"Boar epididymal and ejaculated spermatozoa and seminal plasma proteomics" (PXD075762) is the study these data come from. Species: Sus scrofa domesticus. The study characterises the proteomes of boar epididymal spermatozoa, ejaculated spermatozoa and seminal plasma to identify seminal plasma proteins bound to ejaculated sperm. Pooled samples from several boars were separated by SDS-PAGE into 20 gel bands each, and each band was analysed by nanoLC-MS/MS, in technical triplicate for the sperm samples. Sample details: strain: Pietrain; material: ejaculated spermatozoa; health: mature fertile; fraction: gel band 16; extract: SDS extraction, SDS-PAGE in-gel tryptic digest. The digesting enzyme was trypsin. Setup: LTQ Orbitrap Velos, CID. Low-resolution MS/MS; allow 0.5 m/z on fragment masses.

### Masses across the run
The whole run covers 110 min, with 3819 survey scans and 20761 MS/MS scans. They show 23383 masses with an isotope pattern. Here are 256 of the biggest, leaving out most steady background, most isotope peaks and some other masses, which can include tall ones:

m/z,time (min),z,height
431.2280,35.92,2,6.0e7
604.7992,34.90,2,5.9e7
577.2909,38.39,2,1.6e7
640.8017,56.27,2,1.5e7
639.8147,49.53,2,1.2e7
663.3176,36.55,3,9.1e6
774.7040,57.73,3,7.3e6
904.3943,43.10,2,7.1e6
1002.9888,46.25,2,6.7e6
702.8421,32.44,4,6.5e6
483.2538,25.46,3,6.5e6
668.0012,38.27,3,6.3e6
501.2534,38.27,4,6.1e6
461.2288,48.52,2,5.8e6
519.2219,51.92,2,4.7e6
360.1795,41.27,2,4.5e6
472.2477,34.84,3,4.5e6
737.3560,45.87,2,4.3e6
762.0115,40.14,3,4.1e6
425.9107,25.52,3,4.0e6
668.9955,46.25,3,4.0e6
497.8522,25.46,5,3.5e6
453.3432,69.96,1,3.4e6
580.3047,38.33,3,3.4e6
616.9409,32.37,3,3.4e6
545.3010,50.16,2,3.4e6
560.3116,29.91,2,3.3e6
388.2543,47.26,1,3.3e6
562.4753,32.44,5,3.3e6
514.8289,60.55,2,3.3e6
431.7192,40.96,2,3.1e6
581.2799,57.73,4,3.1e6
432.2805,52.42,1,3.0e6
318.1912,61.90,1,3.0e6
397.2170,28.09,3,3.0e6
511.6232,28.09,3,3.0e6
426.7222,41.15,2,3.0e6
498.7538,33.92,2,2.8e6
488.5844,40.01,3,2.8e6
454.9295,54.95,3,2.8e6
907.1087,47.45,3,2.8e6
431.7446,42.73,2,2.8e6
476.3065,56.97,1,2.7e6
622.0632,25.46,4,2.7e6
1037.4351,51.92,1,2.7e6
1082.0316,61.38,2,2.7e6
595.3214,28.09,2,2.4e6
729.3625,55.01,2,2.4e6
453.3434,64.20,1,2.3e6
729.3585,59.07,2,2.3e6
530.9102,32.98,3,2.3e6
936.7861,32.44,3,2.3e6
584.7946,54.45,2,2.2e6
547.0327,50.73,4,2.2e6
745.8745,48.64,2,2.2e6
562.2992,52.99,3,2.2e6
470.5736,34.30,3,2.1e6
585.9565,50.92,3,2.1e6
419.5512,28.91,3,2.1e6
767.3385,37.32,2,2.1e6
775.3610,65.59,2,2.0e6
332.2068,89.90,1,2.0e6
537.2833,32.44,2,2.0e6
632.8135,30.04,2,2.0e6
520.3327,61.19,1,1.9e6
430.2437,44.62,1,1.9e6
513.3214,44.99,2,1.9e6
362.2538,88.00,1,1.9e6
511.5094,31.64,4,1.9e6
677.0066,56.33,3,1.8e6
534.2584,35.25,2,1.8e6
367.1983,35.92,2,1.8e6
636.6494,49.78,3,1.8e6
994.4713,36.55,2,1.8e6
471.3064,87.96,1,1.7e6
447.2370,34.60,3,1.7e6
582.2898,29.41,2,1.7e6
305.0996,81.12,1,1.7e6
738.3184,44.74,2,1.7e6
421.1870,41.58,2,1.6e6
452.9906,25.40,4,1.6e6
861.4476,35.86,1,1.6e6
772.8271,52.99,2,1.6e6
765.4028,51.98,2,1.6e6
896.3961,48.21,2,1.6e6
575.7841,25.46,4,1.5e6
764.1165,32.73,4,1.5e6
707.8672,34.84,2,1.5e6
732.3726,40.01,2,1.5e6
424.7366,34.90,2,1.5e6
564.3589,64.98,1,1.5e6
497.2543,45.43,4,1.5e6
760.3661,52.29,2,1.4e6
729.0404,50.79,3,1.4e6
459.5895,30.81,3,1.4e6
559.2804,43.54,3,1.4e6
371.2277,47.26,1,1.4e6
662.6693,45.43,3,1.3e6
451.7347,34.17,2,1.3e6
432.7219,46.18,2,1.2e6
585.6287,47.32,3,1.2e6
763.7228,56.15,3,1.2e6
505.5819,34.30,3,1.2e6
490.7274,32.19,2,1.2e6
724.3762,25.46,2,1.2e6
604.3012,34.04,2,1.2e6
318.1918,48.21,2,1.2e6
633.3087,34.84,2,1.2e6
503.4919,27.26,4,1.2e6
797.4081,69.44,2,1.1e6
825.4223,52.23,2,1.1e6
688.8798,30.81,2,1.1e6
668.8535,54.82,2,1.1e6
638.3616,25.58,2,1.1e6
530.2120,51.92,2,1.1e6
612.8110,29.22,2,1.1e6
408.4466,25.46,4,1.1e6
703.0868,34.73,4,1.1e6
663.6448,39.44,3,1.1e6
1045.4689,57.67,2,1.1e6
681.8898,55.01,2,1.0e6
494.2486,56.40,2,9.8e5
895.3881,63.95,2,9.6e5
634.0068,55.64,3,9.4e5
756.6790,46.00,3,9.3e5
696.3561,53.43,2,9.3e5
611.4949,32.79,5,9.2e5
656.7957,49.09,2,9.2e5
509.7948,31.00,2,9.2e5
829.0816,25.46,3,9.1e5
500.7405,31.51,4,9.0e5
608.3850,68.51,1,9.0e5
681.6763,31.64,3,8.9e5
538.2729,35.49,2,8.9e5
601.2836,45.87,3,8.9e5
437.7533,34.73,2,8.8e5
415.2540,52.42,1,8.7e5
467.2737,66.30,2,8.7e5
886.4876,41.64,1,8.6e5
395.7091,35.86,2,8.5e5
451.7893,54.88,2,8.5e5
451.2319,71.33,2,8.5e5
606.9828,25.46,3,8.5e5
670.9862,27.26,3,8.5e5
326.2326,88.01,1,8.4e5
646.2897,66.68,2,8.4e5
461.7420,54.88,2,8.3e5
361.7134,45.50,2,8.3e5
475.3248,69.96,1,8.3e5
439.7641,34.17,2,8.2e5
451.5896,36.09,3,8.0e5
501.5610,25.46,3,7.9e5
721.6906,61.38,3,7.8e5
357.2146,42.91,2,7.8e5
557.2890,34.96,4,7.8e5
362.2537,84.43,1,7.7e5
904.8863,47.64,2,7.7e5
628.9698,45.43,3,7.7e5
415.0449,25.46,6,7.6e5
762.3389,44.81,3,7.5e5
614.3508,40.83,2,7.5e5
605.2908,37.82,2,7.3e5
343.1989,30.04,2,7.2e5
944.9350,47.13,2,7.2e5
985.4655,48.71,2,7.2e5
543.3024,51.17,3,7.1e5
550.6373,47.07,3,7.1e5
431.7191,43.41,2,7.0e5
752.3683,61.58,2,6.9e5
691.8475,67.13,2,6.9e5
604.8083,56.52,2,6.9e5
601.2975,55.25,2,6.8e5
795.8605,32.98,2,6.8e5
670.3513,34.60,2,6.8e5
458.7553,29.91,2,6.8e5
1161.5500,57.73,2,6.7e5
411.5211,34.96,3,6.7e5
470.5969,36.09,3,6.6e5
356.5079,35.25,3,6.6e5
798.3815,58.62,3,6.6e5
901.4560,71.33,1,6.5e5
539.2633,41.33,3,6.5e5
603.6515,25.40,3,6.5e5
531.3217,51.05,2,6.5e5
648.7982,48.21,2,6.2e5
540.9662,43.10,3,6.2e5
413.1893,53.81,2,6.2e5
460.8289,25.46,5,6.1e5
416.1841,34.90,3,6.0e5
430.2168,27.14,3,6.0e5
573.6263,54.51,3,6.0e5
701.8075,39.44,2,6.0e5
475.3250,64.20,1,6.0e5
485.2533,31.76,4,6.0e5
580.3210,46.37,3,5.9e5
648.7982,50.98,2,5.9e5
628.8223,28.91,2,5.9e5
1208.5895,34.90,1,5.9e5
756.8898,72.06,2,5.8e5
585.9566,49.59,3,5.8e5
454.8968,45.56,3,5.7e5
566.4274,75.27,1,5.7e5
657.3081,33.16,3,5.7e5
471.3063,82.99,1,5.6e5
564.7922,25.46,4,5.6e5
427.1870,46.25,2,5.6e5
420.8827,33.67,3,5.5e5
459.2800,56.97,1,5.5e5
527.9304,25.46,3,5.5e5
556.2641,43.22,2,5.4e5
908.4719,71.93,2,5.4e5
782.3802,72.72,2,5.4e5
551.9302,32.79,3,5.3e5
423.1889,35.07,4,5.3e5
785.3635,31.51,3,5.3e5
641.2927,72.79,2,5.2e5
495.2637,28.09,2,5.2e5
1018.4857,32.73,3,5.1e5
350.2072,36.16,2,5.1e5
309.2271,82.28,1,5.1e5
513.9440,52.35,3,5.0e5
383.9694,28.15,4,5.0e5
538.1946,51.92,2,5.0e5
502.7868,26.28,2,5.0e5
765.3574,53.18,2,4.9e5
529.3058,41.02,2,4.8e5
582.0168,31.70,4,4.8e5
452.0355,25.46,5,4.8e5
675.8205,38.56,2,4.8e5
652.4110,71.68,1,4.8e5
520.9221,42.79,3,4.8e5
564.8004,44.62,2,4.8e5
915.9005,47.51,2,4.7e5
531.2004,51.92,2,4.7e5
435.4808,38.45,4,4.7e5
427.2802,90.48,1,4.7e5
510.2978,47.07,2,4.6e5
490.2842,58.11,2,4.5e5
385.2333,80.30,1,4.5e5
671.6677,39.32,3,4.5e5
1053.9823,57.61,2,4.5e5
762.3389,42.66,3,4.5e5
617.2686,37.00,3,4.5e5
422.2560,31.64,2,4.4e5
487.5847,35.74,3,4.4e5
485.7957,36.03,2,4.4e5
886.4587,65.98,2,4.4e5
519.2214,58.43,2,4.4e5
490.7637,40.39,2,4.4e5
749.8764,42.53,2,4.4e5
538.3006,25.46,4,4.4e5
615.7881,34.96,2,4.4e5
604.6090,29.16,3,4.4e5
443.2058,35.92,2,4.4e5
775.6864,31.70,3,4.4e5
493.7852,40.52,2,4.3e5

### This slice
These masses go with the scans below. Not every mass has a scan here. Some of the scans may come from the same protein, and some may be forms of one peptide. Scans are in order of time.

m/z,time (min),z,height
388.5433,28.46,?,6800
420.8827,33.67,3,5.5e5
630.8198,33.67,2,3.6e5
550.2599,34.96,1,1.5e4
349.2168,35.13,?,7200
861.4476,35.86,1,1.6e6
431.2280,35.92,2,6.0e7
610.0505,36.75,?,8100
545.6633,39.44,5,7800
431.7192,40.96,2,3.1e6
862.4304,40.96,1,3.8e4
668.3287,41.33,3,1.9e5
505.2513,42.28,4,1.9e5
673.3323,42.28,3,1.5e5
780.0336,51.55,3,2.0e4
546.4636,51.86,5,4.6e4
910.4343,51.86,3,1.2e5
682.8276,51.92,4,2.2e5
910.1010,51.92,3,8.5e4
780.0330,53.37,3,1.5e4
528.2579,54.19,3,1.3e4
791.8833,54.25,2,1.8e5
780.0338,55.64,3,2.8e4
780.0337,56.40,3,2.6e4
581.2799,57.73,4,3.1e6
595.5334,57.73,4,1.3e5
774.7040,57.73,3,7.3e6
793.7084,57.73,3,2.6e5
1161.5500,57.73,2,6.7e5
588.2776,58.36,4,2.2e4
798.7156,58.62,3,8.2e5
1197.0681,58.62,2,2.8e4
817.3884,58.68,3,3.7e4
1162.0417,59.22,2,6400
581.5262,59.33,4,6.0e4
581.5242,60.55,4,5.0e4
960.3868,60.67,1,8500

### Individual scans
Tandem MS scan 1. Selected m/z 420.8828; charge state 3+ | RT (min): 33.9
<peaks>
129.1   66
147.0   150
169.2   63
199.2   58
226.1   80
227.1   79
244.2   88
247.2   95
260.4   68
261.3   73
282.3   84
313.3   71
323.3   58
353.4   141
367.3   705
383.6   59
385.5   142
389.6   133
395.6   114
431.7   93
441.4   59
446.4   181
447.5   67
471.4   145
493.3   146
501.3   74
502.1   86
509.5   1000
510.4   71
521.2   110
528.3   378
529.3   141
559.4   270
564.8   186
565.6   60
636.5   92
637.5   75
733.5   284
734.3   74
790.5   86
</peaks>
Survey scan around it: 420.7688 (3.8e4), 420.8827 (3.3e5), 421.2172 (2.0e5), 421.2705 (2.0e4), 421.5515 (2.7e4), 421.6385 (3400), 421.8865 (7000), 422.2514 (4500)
Putative peptide: DQRAGPDNFLK
Match confidence: 99%
From: Carbohydrate-binding protein AQN-3 (P24020) (or a close relative)
Assigned peaks: 129.1 y1-H2O+, 147.0 y1+, 226.1 b2-H2O+, 244.2 b2+, 260.4 y2+, 261.3 y4++, 313.3 b6++, 367.3 y6++, 431.7 y8++, 471.4 b4+, 501.3 b9++, 509.5 y9++, 521.2 y4+, 528.3 b5+, 529.3 b5+ isotope, 636.5 y5+, 733.5 y6+, 734.3 y6+ isotope, 790.5 y7+

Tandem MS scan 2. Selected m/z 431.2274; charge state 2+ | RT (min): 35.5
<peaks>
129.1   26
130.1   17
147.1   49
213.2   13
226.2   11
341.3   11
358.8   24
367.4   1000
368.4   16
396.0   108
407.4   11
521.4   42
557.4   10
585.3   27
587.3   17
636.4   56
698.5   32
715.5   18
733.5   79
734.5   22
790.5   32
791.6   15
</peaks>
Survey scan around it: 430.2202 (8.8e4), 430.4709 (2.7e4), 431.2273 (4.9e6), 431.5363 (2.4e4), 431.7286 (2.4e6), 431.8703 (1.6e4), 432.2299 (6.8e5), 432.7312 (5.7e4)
Against scan 1, this peptide measures about 399.19 Da lighter. Recurring here: scan 1's y1+, y4+, y5+, y6+, y6++ and y7+. Moved by the same mass: that scan's b5+ to 129.1 (b2+ here).
Putative peptide: AGPDNFLK
Match confidence: 99%
From: Carbohydrate-binding protein AQN-3 (P24020) (or a close relative)
Assigned peaks: 129.1 b2+, 147.1 y1+, 226.2 b3+, 367.4 y6++, 396.0 y7++, 407.4 y3+, 521.4 y4+, 585.3 b6-NH3+, 636.4 y5+, 698.5 b7-NH3+, 733.5 y6+, 734.5 y6+ isotope, 790.5 y7+, 791.6 y7+ isotope

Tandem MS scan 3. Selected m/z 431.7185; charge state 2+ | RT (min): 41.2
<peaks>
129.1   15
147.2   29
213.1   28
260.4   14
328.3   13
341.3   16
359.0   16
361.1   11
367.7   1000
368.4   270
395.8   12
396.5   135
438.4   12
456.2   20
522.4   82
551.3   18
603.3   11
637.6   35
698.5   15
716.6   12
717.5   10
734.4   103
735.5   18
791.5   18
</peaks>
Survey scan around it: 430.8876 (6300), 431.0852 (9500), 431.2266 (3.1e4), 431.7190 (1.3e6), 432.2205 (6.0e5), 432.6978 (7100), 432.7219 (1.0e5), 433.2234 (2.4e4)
Compared with scan 2, this peptide measures about 0.98 Da heavier. Recurring here: that scan's y1+, y6++ and y7++.
Putative peptide: AGPDN[Deamidated]FLK
Match confidence: 99%
From: Carbohydrate-binding protein AQN-3 (P24020) (or a close relative)
Assigned peaks: 147.2 y1+, 367.7 y6++, 396.5 y7++, 456.2 b5+, 522.4 y4+, 603.3 b6+, 637.6 y5+, 734.4 y6+, 735.5 y6+ isotope

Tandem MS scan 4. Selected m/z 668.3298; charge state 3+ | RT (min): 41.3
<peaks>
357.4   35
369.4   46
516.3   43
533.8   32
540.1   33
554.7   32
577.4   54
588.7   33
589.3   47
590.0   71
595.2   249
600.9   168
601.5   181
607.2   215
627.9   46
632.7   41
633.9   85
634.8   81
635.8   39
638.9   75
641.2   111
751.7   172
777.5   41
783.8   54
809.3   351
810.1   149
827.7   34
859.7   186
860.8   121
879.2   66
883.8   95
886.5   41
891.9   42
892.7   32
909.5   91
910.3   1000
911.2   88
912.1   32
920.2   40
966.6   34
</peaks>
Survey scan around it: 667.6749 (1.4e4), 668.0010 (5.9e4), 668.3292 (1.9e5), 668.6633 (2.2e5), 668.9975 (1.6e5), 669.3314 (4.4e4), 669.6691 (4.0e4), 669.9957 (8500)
Putative peptide: ALTTN[Deamidated]C[Carbamidomethyl]VWTIEM[Oxidation]KPGHK
Match confidence: 45%
Alternative assignments: ALTTN[Deamidated]C[Carbamidomethyl]VWTIEMKP[Oxidation]GHK 20%
Same sequence; the site is what is uncertain.
From: Carbohydrate-binding protein AQN-3 (P24020) (or a close relative), if the peptide is right
Assigned peaks for the first candidate: 357.4 y6++, 607.2 y15+++, 751.7 y12++, 809.3 y13++, 859.7 y14++, 910.3 y15++, 966.6 y16++

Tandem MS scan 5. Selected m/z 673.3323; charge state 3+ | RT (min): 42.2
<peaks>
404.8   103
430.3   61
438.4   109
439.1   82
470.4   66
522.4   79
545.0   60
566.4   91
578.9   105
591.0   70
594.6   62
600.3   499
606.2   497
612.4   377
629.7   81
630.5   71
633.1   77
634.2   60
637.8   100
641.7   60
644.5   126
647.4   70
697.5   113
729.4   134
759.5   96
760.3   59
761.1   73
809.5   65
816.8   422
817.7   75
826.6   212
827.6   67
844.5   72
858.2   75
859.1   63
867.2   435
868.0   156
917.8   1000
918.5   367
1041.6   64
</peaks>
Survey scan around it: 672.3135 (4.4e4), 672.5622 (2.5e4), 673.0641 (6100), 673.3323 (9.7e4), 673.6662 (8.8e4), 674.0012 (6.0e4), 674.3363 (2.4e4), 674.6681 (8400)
Putative peptide: ALTTNC[Carbamidomethyl]VW[Dioxidation]TIEMKPGHK
Match confidence: 60%
Alternative assignments: ALTTNC[Carbamidomethyl]VWTIEM[Dioxidation]KPGHK 30%
Same sequence; the site is what is uncertain.
From: Carbohydrate-binding protein AQN-3 (P24020) (or a close relative)
Assigned peaks for the first candidate: 438.4 y4+, 470.4 y8++, 566.4 y5+, 612.4 y15+++, 629.7 y10++, 697.5 y6+, 759.5 y12++, 809.5 y7-NH3+, 816.8 y13++, 826.6 y7+, 827.6 y7+ isotope, 867.2 y14++, 917.8 y15++

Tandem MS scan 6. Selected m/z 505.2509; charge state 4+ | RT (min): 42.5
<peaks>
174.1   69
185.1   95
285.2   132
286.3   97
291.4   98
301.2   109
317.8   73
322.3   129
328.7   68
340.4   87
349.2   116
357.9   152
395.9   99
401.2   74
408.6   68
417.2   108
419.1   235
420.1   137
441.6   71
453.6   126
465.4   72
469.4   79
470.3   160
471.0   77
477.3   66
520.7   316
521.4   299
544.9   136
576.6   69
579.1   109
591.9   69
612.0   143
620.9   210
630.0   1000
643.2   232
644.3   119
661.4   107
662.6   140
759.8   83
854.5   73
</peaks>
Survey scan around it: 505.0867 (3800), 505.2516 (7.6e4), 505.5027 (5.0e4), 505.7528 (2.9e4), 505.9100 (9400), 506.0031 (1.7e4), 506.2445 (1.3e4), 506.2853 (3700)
Putative peptide: ALTTNC[Carbamidomethyl]VW[Dioxidation]TIEMKPGHK
Match confidence: 85%
From: Carbohydrate-binding protein AQN-3 (P24020) (or a close relative)
Assigned peaks: 185.1 b2+, 453.6 y11+++, 470.3 y8++, 520.7 y9++, 544.9 y13+++, 620.9 y10-H2O++, 630.0 y10++, 661.4 b6+ or b11++, 759.8 y12++

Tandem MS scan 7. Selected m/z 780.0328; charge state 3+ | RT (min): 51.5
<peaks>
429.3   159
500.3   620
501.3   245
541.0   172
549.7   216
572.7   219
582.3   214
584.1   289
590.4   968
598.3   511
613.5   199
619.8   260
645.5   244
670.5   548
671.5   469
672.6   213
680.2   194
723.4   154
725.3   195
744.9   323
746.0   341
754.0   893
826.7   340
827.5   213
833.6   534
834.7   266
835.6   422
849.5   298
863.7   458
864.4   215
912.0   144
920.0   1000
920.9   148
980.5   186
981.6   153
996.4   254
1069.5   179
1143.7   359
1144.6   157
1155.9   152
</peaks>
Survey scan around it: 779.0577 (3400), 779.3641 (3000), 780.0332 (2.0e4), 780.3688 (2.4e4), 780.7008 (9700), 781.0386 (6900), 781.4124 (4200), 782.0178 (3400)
Putative peptide: DSH[Oxidation]HPASSFNVYFYGIPQGAK
Match confidence: 15%
Alternative assignments: DSHH[Oxidation]PASSFNVYFYGIPQGAK 15%; DSHHP[Oxidation]ASSFNVYFYGIPQGAK 10%
Same sequence; the site is what is uncertain.
From: Carbohydrate-binding protein AQN-3 (P24020), if the peptide is right
Assigned peaks for the first candidate: 500.3 y5+, 501.3 y5+ isotope, 572.7 y10++, 590.4 b5+, 598.3 b11++, 613.5 y6+, 670.5 y7+, 680.2 b12++, 833.6 y8+, 834.7 y8+ isotope, 863.7 b15++, 920.0 b16++, 980.5 y9+, 1143.7 y10+, 1144.6 y10+ isotope

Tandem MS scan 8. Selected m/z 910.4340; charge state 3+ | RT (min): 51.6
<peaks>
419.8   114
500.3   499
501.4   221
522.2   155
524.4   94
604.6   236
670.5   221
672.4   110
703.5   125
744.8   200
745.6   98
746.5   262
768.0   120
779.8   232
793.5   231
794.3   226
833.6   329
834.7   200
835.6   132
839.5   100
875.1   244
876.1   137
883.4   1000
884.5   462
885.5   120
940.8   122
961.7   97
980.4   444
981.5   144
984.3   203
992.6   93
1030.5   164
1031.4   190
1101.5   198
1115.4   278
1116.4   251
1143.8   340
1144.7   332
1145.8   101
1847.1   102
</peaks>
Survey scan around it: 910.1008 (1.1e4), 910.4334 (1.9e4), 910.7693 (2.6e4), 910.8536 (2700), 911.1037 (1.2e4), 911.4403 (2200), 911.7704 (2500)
Putative peptide: YSRDSHHPASSFN[Deamidated]VYFYGIPQGAK
Match confidence: 65%
Alternative assignments: YSRDSHHPASSFNVYFYGIPQGAK selected as M+1 10%
Deamidation and a 13C precursor both add about 1 Da.
From: Carbohydrate-binding protein AQN-3 (P24020), if the peptide is right
Assigned peaks for the first candidate: 500.3 y5+, 501.4 y5+ isotope, 522.2 b4+, 670.5 y7+, 746.5 b6+, 833.6 y8+, 834.7 y8+ isotope, 883.4 b7+, 884.5 b7+ isotope, 980.4 b8+ or y9+, 992.6 y18++, 1030.5 b17++, 1115.4 b19++, 1143.8 y10+, 1847.1 y17+

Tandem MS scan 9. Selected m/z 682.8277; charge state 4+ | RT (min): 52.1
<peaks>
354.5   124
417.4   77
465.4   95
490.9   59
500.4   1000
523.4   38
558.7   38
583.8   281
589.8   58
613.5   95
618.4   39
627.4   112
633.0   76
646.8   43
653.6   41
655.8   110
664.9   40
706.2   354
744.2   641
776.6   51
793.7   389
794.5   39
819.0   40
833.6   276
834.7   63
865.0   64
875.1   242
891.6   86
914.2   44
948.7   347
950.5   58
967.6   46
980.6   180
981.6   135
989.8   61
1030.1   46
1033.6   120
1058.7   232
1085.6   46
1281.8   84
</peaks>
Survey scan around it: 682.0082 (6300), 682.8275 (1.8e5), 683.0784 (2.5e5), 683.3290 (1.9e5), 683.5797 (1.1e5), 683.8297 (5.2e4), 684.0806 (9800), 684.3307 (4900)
Putative peptide: YSRDSHHPASSFNVYFYGIPQGAK
Match confidence: 90%
From: Carbohydrate-binding protein AQN-3 (P24020)
Assigned peaks: 417.4 y8++, 500.4 y5+, 583.8 b15+++, 613.5 y6+, 706.2 b18+++, 744.2 b13++, 793.7 b14++, 833.6 y8+, 834.7 y8+ isotope, 875.1 y16++ or b15++, 948.7 b16++, 980.6 y9+, 981.6 y9+ isotope, 1030.1 b17++, 1033.6 b9-H2O+, 1058.7 b18++

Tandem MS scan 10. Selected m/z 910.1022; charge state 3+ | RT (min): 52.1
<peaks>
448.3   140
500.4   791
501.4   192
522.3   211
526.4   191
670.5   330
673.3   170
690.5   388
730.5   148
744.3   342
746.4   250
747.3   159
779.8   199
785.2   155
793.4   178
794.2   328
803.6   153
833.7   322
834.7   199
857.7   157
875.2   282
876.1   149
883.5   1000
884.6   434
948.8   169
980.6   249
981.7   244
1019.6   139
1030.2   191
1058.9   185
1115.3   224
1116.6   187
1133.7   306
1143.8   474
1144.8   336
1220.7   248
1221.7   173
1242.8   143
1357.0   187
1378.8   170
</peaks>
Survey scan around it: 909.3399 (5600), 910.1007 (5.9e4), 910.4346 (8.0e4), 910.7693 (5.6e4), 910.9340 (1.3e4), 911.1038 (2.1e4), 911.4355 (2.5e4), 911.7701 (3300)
Same neutral mass as scan 9, at another charge and at about the same time. The peaks in common include scan 9's b13++, b14++, b16++, b17++, b18++, y5+, y8+ and y9+.
Putative peptide: YSRDSHHPASSFNVYFYGIPQGAK
Match confidence: 99%
From: Carbohydrate-binding protein AQN-3 (P24020)
Assigned peaks: 500.4 y5+, 501.4 y5+ isotope, 522.3 b4+, 526.4 b9++, 670.5 y7+, 744.3 b13++, 746.4 b6+, 793.4 b14++, 833.7 y8+, 834.7 y8+ isotope, 875.2 b15++ or y16++, 883.5 b7+, 884.6 b7+ isotope, 948.8 b16++, 980.6 y9+, 1030.2 b17++, 1058.9 b18++, 1115.3 b19++, 1143.8 y10+, 1144.8 y10+ isotope, 1242.8 y11+

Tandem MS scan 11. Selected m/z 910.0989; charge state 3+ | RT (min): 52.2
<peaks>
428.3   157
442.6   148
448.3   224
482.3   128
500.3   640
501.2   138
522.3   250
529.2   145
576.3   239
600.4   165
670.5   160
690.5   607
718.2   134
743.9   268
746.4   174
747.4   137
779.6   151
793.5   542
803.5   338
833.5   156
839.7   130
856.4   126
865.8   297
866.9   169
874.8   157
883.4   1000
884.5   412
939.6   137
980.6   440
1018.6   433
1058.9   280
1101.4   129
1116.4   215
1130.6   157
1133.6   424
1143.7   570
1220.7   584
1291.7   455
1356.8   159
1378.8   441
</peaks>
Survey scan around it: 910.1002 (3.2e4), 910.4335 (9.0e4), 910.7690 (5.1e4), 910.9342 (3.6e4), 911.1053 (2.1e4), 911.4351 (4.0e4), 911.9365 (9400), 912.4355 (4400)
Same neutral mass as scan 9, in a different charge state and at about the same time. Recurring here: that scan's b14++, b18++, y5+, y8+ and y9+.
Putative peptide: YSRDSHHPASSFNVYFYGIPQGAK
Match confidence: 99%
From: Carbohydrate-binding protein AQN-3 (P24020)
Assigned peaks: 442.6 b7++, 500.3 y5+, 501.2 y5+ isotope, 522.3 b4+, 670.5 y7+, 743.9 b13++ or b19+++, 746.4 b6+, 793.5 b14++, 833.5 y8+, 839.7 y15++, 883.4 b7+, 884.5 b7+ isotope, 939.6 b16-H2O++, 980.6 y9+, 1058.9 b18++, 1143.7 y10+, 1291.7 b23++, 1356.8 y12+

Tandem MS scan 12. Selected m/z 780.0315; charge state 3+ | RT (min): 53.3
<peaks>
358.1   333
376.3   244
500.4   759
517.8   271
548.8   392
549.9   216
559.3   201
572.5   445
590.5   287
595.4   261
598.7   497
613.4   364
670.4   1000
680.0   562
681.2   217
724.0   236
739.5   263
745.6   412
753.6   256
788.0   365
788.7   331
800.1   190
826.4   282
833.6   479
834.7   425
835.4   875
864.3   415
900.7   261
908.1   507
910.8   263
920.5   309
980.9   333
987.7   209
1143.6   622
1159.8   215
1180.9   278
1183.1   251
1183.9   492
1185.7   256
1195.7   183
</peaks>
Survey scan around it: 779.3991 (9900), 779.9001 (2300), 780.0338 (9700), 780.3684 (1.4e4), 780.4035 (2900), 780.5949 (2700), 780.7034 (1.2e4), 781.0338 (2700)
Putative peptide: DSHH[Oxidation]PASSFNVYFYGIPQGAK
Match confidence: 15%
Alternative assignments: DSH[Oxidation]HPASSFNVYFYGIPQGAK 15%; DSHHP[Oxidation]ASSFNVYFYGIPQGAK 10%
Same sequence; the site is what is uncertain.
From: Carbohydrate-binding protein AQN-3 (P24020), if the peptide is right
Assigned peaks for the first candidate: 500.4 y5+, 548.8 b10++, 572.5 y10++, 595.4 y6-H2O+, 598.7 b11++, 613.4 y6+, 670.4 y7+, 680.0 b12++, 753.6 b13++, 833.6 y8+, 835.4 b8+, 980.9 y9+, 1143.6 y10+, 1195.7 b11+

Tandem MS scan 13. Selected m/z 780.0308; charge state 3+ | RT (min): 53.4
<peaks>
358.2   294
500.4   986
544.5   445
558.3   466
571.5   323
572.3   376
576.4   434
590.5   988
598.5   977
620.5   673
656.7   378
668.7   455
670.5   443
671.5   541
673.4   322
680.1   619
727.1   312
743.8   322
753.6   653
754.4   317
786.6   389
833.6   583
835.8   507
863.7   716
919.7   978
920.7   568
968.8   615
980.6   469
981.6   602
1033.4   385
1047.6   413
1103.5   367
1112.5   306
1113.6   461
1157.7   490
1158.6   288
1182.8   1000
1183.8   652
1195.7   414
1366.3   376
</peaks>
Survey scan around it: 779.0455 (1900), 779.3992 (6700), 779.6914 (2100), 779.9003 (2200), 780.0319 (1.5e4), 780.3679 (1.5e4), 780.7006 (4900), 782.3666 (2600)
Putative peptide: DSH[Oxidation]HPASSFNVYFYGIPQGAK
Match confidence: 25%
Alternative assignments: DSHH[Oxidation]PASSFNVYFYGIPQGAK 25%; DSHHP[Oxidation]ASSFNVYFYGIPQGAK 20%
Same sequence; the site is what is uncertain.
From: Carbohydrate-binding protein AQN-3 (P24020), if the peptide is right
Assigned peaks for the first candidate: 500.4 y5+, 572.3 y10++ or b5-H2O+, 590.5 b5+, 598.5 b11++, 670.5 y7+, 680.1 b12++, 753.6 b13++, 833.6 y8+, 863.7 b15++, 968.8 b17++, 980.6 y9+, 1112.5 y20++, 1195.7 b11+

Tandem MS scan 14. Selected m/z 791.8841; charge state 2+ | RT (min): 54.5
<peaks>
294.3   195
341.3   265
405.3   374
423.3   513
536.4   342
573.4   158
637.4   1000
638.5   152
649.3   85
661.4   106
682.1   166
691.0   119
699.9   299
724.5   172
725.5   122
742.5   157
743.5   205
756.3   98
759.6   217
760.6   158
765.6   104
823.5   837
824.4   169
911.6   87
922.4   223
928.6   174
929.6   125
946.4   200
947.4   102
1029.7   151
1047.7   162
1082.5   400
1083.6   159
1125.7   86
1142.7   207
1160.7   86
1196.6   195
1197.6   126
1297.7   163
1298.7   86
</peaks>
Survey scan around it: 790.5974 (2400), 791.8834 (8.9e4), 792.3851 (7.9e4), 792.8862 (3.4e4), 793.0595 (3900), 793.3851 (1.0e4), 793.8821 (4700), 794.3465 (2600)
Putative peptide: ALTTNC[Carbamidomethyl]VWTIEM[Oxidation]K
Match confidence: 99%
From: Carbohydrate-binding protein AQN-3 (P24020) (or a close relative)
Assigned peaks: 294.3 y2+, 405.3 y3-H2O+, 423.3 y3+, 536.4 y4+, 637.4 y5+, 638.5 y5+ isotope, 661.4 b6+, 699.9 y11++, 742.5 b7-H2O+, 743.5 b7-NH3+, 823.5 y6+, 824.4 y6+ isotope, 922.4 y7+, 946.4 b8+, 947.4 b8+ isotope, 1029.7 b9-H2O+, 1047.7 b9+, 1082.5 y8+, 1083.6 y8+ isotope, 1142.7 b10-H2O+, 1160.7 b10+, 1196.6 y9+, 1197.6 y9+ isotope, 1297.7 y10+, 1298.7 y10+ isotope

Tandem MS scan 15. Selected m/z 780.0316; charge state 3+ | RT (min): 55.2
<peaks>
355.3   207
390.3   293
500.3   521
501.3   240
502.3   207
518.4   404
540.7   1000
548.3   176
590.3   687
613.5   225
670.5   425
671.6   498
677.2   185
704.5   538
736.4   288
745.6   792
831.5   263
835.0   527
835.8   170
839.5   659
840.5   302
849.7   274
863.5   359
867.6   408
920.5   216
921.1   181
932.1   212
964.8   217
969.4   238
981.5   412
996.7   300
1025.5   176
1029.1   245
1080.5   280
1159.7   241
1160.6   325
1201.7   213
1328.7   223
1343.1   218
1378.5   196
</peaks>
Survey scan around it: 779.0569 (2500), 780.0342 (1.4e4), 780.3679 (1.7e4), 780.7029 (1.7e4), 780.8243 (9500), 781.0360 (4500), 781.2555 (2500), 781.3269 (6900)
Putative peptide: no confident match

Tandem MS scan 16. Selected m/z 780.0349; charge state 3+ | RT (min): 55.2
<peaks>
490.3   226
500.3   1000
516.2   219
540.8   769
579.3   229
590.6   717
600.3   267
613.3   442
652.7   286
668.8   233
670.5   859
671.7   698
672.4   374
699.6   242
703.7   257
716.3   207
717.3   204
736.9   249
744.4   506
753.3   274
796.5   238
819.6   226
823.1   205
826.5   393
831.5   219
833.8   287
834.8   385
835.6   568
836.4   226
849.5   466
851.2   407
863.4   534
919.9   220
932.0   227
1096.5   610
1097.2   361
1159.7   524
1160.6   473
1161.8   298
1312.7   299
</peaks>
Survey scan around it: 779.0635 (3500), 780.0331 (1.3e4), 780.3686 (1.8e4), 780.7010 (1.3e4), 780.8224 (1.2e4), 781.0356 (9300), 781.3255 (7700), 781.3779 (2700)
Putative peptide: no reliable match

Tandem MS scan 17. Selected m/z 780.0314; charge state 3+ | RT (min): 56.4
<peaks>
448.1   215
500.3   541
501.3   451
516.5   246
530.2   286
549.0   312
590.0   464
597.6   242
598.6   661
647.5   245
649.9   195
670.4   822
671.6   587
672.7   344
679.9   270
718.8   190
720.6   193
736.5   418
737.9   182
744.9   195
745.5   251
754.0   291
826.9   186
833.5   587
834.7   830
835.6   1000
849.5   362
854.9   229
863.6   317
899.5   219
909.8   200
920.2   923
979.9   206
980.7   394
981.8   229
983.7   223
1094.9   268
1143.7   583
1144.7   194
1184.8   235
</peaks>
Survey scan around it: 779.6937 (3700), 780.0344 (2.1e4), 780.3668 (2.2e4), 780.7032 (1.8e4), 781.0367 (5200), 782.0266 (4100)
Putative peptide: DSH[Oxidation]HPASSFNVYFYGIPQGAK
Match confidence: 15%
Alternative assignments: DSHH[Oxidation]PASSFNVYFYGIPQGAK 15%; DSHHP[Oxidation]ASSFNVYFYGIPQGAK 10%
Same sequence; the site is what is uncertain.
From: Carbohydrate-binding protein AQN-3 (P24020), if the peptide is right
Assigned peaks for the first candidate: 500.3 y5+, 549.0 b10++, 598.6 b11++, 670.4 y7+, 679.9 b12++, 833.5 y8+, 834.7 b14++, 863.6 b15++, 920.2 b16++, 980.7 y9+, 981.8 y9+ isotope, 1143.7 y10+, 1144.7 y10+ isotope

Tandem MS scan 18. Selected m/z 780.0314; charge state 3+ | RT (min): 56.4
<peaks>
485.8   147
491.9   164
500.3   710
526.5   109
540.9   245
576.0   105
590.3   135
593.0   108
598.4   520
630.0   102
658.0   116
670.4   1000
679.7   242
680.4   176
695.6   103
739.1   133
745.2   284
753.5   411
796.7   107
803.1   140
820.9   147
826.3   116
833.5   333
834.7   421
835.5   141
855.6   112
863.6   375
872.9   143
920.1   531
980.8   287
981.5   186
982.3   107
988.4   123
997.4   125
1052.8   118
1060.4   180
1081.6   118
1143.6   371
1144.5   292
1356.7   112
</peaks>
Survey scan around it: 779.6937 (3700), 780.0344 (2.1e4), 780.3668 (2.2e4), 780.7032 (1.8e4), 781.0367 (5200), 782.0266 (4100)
Putative peptide: DSHH[Oxidation]PASSFNVYFYGIPQGAK
Match confidence: 15%
Alternative assignments: DSH[Oxidation]HPASSFNVYFYGIPQGAK 15%; DSHHP[Oxidation]ASSFNVYFYGIPQGAK 10%
Same sequence; the site is what is uncertain.
From: Carbohydrate-binding protein AQN-3 (P24020), if the peptide is right
Assigned peaks for the first candidate: 491.9 b9++, 500.3 y5+, 576.0 b15+++, 590.3 b5+, 598.4 b11++, 670.4 y7+, 679.7 b12++, 753.5 b13++, 833.5 y8+, 834.7 b14++, 863.6 b15++, 920.1 b16++, 1143.6 y10+, 1144.5 y10+ isotope, 1356.7 y12+

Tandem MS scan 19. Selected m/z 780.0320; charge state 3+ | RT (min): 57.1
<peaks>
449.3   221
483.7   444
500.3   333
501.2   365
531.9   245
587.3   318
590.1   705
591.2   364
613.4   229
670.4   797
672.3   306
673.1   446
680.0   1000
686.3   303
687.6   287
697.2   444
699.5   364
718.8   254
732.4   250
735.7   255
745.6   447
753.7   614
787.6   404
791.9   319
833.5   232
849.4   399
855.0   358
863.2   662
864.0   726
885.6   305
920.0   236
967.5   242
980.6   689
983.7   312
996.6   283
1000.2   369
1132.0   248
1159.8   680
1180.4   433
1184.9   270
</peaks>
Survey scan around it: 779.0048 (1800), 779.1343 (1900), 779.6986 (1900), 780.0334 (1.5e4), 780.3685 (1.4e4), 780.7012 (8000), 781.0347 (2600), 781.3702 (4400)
Putative peptide: none found

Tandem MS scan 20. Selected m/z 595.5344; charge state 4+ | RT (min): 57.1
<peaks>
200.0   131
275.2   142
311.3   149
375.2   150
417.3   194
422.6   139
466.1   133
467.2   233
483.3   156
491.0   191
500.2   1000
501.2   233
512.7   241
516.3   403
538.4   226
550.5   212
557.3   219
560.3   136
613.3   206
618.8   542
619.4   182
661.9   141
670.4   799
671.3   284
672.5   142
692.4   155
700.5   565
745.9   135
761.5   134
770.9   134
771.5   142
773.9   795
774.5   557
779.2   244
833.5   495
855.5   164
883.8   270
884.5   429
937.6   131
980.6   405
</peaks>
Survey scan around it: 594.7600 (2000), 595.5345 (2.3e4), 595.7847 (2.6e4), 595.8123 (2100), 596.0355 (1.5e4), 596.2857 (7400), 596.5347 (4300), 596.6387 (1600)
Putative peptide: DSH[Carbamidomethyl]HPASSFNVYFYGIPQGAK
Match confidence: 15%
Alternative assignments: DSHH[Carbamidomethyl]PASSFNVYFYGIPQGAK 15%; D[Carbamidomethyl]SHHPASSFNVYFYGIPQGAK 5%
Same sequence; the site is what is uncertain.
From: Carbohydrate-binding protein AQN-3 (P24020), if the peptide is right
Assigned peaks for the first candidate: 275.2 y3+, 417.3 y8++, 483.3 y5-NH3+, 491.0 y9++, 500.2 y5+, 501.2 y5+ isotope, 516.3 b13+++ or b4-H2O+, 560.3 b10-H2O++, 613.3 y6+ or b5-H2O+, 618.8 b11++, 661.9 y18+++, 670.4 y7+, 671.3 y7+ isotope, 700.5 b12++, 773.9 b13++, 833.5 y8+, 855.5 b14++, 883.8 b15++, 980.6 y9+

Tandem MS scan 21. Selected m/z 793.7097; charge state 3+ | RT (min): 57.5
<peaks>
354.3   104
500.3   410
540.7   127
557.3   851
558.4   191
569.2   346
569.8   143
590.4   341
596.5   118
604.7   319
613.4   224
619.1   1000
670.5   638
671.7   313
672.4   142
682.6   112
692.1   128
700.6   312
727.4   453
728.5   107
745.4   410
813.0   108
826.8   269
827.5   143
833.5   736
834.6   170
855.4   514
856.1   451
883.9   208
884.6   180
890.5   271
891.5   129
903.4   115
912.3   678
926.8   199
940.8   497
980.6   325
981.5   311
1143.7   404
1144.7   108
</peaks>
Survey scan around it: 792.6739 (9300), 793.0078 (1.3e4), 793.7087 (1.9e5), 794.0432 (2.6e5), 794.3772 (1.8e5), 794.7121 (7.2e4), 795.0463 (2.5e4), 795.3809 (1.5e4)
Putative peptide: DSHH[Carbamidomethyl]PASSFNVYFYGIPQGAK
Match confidence: 15%
Alternative assignments: DSH[Carbamidomethyl]HPASSFNVYFYGIPQGAK 15%; D[Carbamidomethyl]SHHPASSFNVYFYGIPQGAK 5%
Same sequence; the site is what is uncertain.
From: Carbohydrate-binding protein AQN-3 (P24020), if the peptide is right
Assigned peaks for the first candidate: 500.3 y5+, 569.2 b10++, 619.1 b11++, 670.5 y7+, 671.7 y7+ isotope, 700.6 b12++, 745.4 b20+++, 833.5 y8+, 834.6 y8+ isotope, 855.4 b14++, 883.9 b15++, 940.8 b16++, 980.6 y9+, 1143.7 y10+, 1144.7 y10+ isotope

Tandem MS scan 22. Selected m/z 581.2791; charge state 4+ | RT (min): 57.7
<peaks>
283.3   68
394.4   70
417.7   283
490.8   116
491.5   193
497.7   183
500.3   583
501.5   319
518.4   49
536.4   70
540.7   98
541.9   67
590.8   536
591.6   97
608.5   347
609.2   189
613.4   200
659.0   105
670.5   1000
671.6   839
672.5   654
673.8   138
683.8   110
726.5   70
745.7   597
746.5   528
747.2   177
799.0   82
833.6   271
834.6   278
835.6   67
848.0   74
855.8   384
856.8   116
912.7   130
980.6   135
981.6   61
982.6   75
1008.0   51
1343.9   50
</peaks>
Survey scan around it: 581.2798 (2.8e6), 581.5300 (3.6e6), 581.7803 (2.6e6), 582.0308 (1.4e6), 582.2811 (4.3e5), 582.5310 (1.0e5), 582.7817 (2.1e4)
Against scan 11, the neutral mass is about 406.19 Da lighter. The peaks in common include scan 11's y5+, y7+, y8+ and y9+. Moved by the same mass, divided by the ion's charge: that scan's b18++ to 855.8 (b15++ here).
Putative peptide: DSHHPASSFNVYFYGIPQGAK
Match confidence: 90%
From: Carbohydrate-binding protein AQN-3 (P24020)
Assigned peaks: 490.8 y9++, 497.7 b13+++, 500.3 y5+, 540.7 b10++, 608.5 b16+++, 613.4 y6+, 670.5 y7+, 683.8 b18+++, 745.7 b13++, 833.6 y8+, 855.8 b15++, 980.6 y9+, 981.6 y9+ isotope

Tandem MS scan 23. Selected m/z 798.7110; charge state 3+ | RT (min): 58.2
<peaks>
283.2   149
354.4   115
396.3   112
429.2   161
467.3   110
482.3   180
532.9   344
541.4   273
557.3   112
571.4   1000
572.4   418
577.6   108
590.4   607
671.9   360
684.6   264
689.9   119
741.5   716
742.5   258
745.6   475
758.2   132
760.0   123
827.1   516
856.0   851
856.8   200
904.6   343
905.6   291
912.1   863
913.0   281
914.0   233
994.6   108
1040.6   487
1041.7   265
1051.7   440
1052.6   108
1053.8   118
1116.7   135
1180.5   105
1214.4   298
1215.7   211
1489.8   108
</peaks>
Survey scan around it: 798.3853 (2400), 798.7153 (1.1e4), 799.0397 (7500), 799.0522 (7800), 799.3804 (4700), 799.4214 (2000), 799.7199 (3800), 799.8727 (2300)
Putative peptide: DSHHPASSFN[Deamidated]VYFYGIPQGAKA
Match confidence: 65%
From: Carbohydrate-binding protein AQN-3 (P24020), if the peptide is right
Assigned peaks: 541.4 b10++, 557.3 b5-NH3+, 571.4 y6+, 572.4 y6+ isotope, 684.6 y7+, 741.5 y8+, 742.5 y8+ isotope, 856.0 b15++, 904.6 y9+, 1051.7 y10+, 1052.6 y10+ isotope, 1053.8 b19++, 1180.5 b11+

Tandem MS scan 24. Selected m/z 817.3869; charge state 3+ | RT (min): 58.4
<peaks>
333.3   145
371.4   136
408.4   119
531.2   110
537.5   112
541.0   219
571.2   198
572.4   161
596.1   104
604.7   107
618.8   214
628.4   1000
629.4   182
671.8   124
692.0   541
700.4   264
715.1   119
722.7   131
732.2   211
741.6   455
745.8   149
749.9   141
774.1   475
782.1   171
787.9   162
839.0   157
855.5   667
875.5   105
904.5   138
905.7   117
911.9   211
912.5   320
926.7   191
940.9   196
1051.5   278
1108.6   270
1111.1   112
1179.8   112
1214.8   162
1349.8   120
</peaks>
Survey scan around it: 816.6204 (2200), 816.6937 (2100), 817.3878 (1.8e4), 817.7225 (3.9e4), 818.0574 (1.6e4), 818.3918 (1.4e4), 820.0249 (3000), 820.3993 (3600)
Putative peptide: unassigned

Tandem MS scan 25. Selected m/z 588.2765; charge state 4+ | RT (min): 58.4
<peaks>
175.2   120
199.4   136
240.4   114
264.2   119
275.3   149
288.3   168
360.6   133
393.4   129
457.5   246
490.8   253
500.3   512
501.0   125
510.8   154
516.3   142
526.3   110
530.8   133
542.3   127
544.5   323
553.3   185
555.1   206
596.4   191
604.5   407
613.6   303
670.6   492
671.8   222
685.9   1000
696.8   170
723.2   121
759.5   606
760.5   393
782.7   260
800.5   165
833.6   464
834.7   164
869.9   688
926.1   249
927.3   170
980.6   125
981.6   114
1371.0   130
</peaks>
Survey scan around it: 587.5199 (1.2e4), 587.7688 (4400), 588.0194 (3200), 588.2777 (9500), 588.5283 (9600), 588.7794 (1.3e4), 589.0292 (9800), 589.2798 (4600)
Putative peptide: [Formyl]-DSHHPASSFNVYFYGIPQGAK
Match confidence: 30%
From: Carbohydrate-binding protein AQN-3 (P24020), if the peptide is right
Assigned peaks: 275.3 y3+, 490.8 y9++, 500.3 y5+, 555.1 b10++, 604.5 b11++, 613.6 y6+, 670.6 y7+, 671.8 y7+ isotope, 685.9 b12++, 759.5 b13++, 833.6 y8+, 834.7 y8+ isotope, 926.1 b16++, 980.6 y9+

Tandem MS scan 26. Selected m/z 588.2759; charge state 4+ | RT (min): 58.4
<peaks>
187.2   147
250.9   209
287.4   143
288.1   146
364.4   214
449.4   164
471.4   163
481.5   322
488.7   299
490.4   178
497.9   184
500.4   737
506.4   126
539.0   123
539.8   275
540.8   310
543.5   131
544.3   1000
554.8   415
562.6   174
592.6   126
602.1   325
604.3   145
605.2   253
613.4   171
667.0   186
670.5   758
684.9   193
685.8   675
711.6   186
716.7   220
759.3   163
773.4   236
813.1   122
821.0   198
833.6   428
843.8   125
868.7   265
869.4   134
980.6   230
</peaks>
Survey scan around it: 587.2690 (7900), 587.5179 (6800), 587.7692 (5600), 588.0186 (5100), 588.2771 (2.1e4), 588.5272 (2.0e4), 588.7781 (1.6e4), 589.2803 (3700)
Relative to scan 22, the neutral mass is about 27.99 Da heavier. Recurring here: that scan's y5+, y6+, y7+, y8+ and y9+. Moved by the same mass, divided by the ion's charge: that scan's b10++ to 554.8, b13++ to 759.3, b15++ to 869.4.
Putative peptide: [Formyl]-DSHHPASSFNVYFYGIPQGAK
Match confidence: 50%
From: Carbohydrate-binding protein AQN-3 (P24020), if the peptide is right
Assigned peaks: 250.9 y5++, 497.9 b9++, 500.4 y5+, 554.8 b10++, 602.1 b5+, 604.3 b11++, 613.4 y6+, 670.5 y7+, 685.8 b12++, 759.3 b13++, 833.6 y8+, 869.4 b15++, 980.6 y9+

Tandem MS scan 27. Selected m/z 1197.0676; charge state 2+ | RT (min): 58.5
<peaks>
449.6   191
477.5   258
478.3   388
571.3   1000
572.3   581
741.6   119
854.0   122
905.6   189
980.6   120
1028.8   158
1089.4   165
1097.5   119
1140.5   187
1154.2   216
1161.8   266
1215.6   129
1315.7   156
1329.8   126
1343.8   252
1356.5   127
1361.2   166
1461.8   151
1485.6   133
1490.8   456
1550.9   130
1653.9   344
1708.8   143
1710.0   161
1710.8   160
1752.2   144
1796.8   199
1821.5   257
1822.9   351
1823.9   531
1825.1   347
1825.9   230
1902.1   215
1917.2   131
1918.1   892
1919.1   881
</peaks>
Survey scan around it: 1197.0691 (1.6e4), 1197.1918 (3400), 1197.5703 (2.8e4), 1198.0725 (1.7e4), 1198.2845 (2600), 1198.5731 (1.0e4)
Putative peptide: DSHHPASSFNVYFYGIPQGAKA
Match confidence: 60%
From: Carbohydrate-binding protein AQN-3 (P24020), if the peptide is right
Assigned peaks: 477.5 b4+, 571.3 y6+, 741.6 y8+, 1161.8 b11-H2O+, 1461.8 a13+, 1822.9 b16+, 1902.1 b17-H2O+, 1917.2 y18+

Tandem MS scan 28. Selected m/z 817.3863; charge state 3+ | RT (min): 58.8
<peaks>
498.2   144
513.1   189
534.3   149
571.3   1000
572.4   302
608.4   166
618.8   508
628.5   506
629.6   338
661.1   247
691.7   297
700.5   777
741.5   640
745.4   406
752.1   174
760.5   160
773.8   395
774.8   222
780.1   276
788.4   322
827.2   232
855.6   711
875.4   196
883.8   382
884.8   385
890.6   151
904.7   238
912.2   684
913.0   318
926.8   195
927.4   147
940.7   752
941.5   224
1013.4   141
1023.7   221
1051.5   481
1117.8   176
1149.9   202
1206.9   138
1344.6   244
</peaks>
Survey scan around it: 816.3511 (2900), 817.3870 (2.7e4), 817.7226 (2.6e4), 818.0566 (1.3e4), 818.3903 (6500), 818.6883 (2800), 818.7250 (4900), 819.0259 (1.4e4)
Putative peptide: DSHH[Carbamidomethyl]PASSFNVYFYGIPQGAKA
Match confidence: 15%
Alternative assignments: DSH[Carbamidomethyl]HPASSFNVYFYGIPQGAKA 15%; D[Carbamidomethyl]SHHPASSFNVYFYGIPQGAKA 5%
Same sequence; the site is what is uncertain.
From: Carbohydrate-binding protein AQN-3 (P24020), if the peptide is right
Assigned peaks for the first candidate: 534.3 b4+, 571.3 y6+, 572.4 y6+ isotope, 618.8 b11++, 700.5 b12++, 741.5 y8+, 745.4 b20+++, 773.8 b13++, 855.6 b14++, 883.8 b15++, 904.7 y9+, 940.7 b16++, 1023.7 b9+, 1051.5 y10+

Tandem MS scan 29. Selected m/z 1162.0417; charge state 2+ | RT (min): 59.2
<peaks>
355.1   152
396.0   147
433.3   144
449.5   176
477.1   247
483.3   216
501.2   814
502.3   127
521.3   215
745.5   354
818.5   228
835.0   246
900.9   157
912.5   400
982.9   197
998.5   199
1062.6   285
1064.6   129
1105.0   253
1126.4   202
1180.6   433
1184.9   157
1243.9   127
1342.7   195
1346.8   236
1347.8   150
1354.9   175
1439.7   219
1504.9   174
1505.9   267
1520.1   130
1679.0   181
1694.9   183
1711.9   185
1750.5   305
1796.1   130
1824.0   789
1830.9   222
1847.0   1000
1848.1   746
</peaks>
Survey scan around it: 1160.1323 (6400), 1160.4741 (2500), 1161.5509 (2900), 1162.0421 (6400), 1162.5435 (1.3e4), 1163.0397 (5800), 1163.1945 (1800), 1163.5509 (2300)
Putative peptide: DSHHPASSFN[Deamidated]VYFYGIPQGAK
Match confidence: 35%
Alternative assignments: DSHHPASSFNVYFYGIPQ[Deamidated]GAK 20%
Same sequence; the site is what is uncertain.
From: Carbohydrate-binding protein AQN-3 (P24020), if the peptide is right
Assigned peaks for the first candidate: 477.1 b4+, 483.3 y5-NH3+, 912.5 b16++, 1064.6 b10-NH3+, 1105.0 y20++, 1180.6 b11+, 1504.9 y13+, 1679.0 y15+, 1824.0 b16+, 1847.0 y17+, 1848.1 y17+ isotope

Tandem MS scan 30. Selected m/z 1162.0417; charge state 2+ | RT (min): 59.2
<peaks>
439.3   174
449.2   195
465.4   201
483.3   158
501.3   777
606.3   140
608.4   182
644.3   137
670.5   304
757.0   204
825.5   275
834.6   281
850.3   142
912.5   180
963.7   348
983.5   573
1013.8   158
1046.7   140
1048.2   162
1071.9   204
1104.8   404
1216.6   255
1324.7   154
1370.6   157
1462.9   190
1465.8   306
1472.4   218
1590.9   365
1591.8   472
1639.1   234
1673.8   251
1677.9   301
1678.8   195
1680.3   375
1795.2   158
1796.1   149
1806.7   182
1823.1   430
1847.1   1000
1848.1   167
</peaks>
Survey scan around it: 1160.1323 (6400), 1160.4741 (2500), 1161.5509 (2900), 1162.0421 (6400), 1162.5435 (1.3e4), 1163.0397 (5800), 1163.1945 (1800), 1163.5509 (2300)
Putative peptide: no reliable match

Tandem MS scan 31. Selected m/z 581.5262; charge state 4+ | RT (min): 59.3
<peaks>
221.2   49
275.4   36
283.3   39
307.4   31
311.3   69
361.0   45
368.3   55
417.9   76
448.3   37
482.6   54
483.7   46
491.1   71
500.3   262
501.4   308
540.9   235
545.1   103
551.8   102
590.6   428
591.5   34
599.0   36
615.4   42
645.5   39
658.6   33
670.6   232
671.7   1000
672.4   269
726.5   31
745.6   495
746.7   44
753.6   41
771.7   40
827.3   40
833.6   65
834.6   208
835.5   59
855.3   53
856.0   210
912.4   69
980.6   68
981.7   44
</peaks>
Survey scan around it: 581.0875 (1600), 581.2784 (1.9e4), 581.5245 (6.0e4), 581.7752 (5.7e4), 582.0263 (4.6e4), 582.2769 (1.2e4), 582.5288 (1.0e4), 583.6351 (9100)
Against scan 22, this peptide measures about 0.99 Da heavier. Shared peaks include that scan's b13++, b15++, y5+, y7+, y8+, y9+ and y9++.
Putative peptide: DSHHPASSFN[Deamidated]VYFYGIPQGAK
Match confidence: 80%
From: Carbohydrate-binding protein AQN-3 (P24020), if the peptide is right
Assigned peaks: 275.4 y3+, 307.4 y6++, 491.1 y9++, 500.3 y5+, 590.6 b11++, 645.5 b6+, 670.6 y7+, 672.4 b12++, 745.6 b13++, 833.6 y8+, 856.0 b15++, 912.4 b16++, 980.6 y9+, 981.7 y9+ isotope

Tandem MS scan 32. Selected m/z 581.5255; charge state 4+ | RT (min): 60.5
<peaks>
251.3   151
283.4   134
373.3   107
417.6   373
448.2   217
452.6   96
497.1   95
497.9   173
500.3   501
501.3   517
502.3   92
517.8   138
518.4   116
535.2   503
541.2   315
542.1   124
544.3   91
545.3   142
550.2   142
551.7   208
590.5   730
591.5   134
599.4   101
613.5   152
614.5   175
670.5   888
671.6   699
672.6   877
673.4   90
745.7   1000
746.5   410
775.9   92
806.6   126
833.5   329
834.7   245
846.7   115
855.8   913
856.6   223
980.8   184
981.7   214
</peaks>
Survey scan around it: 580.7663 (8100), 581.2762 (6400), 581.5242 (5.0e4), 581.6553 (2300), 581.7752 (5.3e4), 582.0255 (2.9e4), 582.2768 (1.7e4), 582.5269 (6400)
Against scan 22, this peptide measures about 0.99 Da heavier. The peaks in common include scan 22's b13++, b13+++, b15++, y5+, y6+, y7+, y8+ and y9+.
Putative peptide: DSHHPASSFN[Deamidated]VYFYGIPQGAK
Match confidence: 80%
From: Carbohydrate-binding protein AQN-3 (P24020), if the peptide is right
Assigned peaks: 417.6 y8++, 497.9 b13+++, 500.3 y5+, 541.2 b10++, 613.5 y6+, 670.5 y7+, 672.6 b12++, 745.7 b13++, 833.5 y8+, 855.8 b15++, 980.8 y9+

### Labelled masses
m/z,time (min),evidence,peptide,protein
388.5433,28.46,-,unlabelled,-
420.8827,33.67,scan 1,DQRAGPDNFLK,Carbohydrate-binding protein AQN-3 (P24020) (or a close relative)
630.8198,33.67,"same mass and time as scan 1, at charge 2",DQRAGPDNFLK,Carbohydrate-binding protein AQN-3 (P24020) (or a close relative)
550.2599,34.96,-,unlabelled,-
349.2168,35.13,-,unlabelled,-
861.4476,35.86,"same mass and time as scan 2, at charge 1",AGPDNFLK,Carbohydrate-binding protein AQN-3 (P24020) (or a close relative)
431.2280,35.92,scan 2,AGPDNFLK,Carbohydrate-binding protein AQN-3 (P24020) (or a close relative)
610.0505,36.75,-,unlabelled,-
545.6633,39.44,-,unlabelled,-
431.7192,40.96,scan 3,AGPDN[Deamidated]FLK,Carbohydrate-binding protein AQN-3 (P24020) (or a close relative)
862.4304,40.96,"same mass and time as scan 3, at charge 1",AGPDN[Deamidated]FLK,Carbohydrate-binding protein AQN-3 (P24020) (or a close relative)
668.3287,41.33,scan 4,ALTTN[Deamidated]C[Carbamidomethyl]VWTIEM[Oxidation]KPGHK (only a guess),"Carbohydrate-binding protein AQN-3 (P24020) (or a close relative), if the peptide is right"
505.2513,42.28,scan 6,ALTTNC[Carbamidomethyl]VW[Dioxidation]TIEMKPGHK,Carbohydrate-binding protein AQN-3 (P24020) (or a close relative)
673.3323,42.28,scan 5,ALTTNC[Carbamidomethyl]VW[Dioxidation]TIEMKPGHK (site uncertain),Carbohydrate-binding protein AQN-3 (P24020) (or a close relative)
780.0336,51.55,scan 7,DSH[Oxidation]HPASSFNVYFYGIPQGAK (only a guess),"Carbohydrate-binding protein AQN-3 (P24020), if the peptide is right"
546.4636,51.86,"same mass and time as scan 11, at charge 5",YSRDSHHPASSFNVYFYGIPQGAK,Carbohydrate-binding protein AQN-3 (P24020)
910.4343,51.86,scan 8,YSRDSHHPASSFN[Deamidated]VYFYGIPQGAK (uncertain),"Carbohydrate-binding protein AQN-3 (P24020), if the peptide is right"
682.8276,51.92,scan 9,YSRDSHHPASSFNVYFYGIPQGAK,Carbohydrate-binding protein AQN-3 (P24020)
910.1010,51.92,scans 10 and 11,YSRDSHHPASSFNVYFYGIPQGAK,Carbohydrate-binding protein AQN-3 (P24020)
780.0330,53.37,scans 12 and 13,DSH[Oxidation]HPASSFNVYFYGIPQGAK (only a guess),"Carbohydrate-binding protein AQN-3 (P24020), if the peptide is right"
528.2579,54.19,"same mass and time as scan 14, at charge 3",ALTTNC[Carbamidomethyl]VWTIEM[Oxidation]K,Carbohydrate-binding protein AQN-3 (P24020) (or a close relative)
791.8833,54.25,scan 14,ALTTNC[Carbamidomethyl]VWTIEM[Oxidation]K,Carbohydrate-binding protein AQN-3 (P24020) (or a close relative)
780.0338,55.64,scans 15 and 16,unlabelled,-
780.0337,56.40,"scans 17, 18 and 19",DSH[Oxidation]HPASSFNVYFYGIPQGAK (only a guess),"Carbohydrate-binding protein AQN-3 (P24020), if the peptide is right"
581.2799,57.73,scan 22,DSHHPASSFNVYFYGIPQGAK,Carbohydrate-binding protein AQN-3 (P24020)
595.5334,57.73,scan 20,DSH[Carbamidomethyl]HPASSFNVYFYGIPQGAK (only a guess),"Carbohydrate-binding protein AQN-3 (P24020), if the peptide is right"
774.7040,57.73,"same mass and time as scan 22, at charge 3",DSHHPASSFNVYFYGIPQGAK,Carbohydrate-binding protein AQN-3 (P24020)
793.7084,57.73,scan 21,DSHH[Carbamidomethyl]PASSFNVYFYGIPQGAK (only a guess),"Carbohydrate-binding protein AQN-3 (P24020), if the peptide is right"
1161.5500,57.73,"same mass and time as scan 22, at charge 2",DSHHPASSFNVYFYGIPQGAK,Carbohydrate-binding protein AQN-3 (P24020)
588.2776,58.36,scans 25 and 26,[Formyl]-DSHHPASSFNVYFYGIPQGAK (uncertain),"Carbohydrate-binding protein AQN-3 (P24020), if the peptide is right"
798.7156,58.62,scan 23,DSHHPASSFN[Deamidated]VYFYGIPQGAKA (uncertain),"Carbohydrate-binding protein AQN-3 (P24020), if the peptide is right"
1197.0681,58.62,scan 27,DSHHPASSFNVYFYGIPQGAKA (uncertain),"Carbohydrate-binding protein AQN-3 (P24020), if the peptide is right"
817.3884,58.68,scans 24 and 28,DSHH[Carbamidomethyl]PASSFNVYFYGIPQGAKA (only a guess),"Carbohydrate-binding protein AQN-3 (P24020), if the peptide is right"
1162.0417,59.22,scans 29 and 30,DSHHPASSFN[Deamidated]VYFYGIPQGAK (only a guess),"Carbohydrate-binding protein AQN-3 (P24020), if the peptide is right"
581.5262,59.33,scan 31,DSHHPASSFN[Deamidated]VYFYGIPQGAK (uncertain),"Carbohydrate-binding protein AQN-3 (P24020), if the peptide is right"
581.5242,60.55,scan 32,DSHHPASSFN[Deamidated]VYFYGIPQGAK (uncertain),"Carbohydrate-binding protein AQN-3 (P24020), if the peptide is right"
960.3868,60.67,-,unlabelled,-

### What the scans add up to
- Scans 1, 2, 3, 5, 6, 9, 10, 11, 14 and 22: 6 peptides of Carbohydrate-binding protein AQN-3 (P24020). These scans cover residues 25-41, 62-72 and 92-115 of its 116 residues. 4 of the peptides could also come from a close relative. Scans 4, 7, 8, 12, 13, 17, 18, 20, 21, 23, 25, 26, 27, 28, 29, 31 and 32 may belong here too.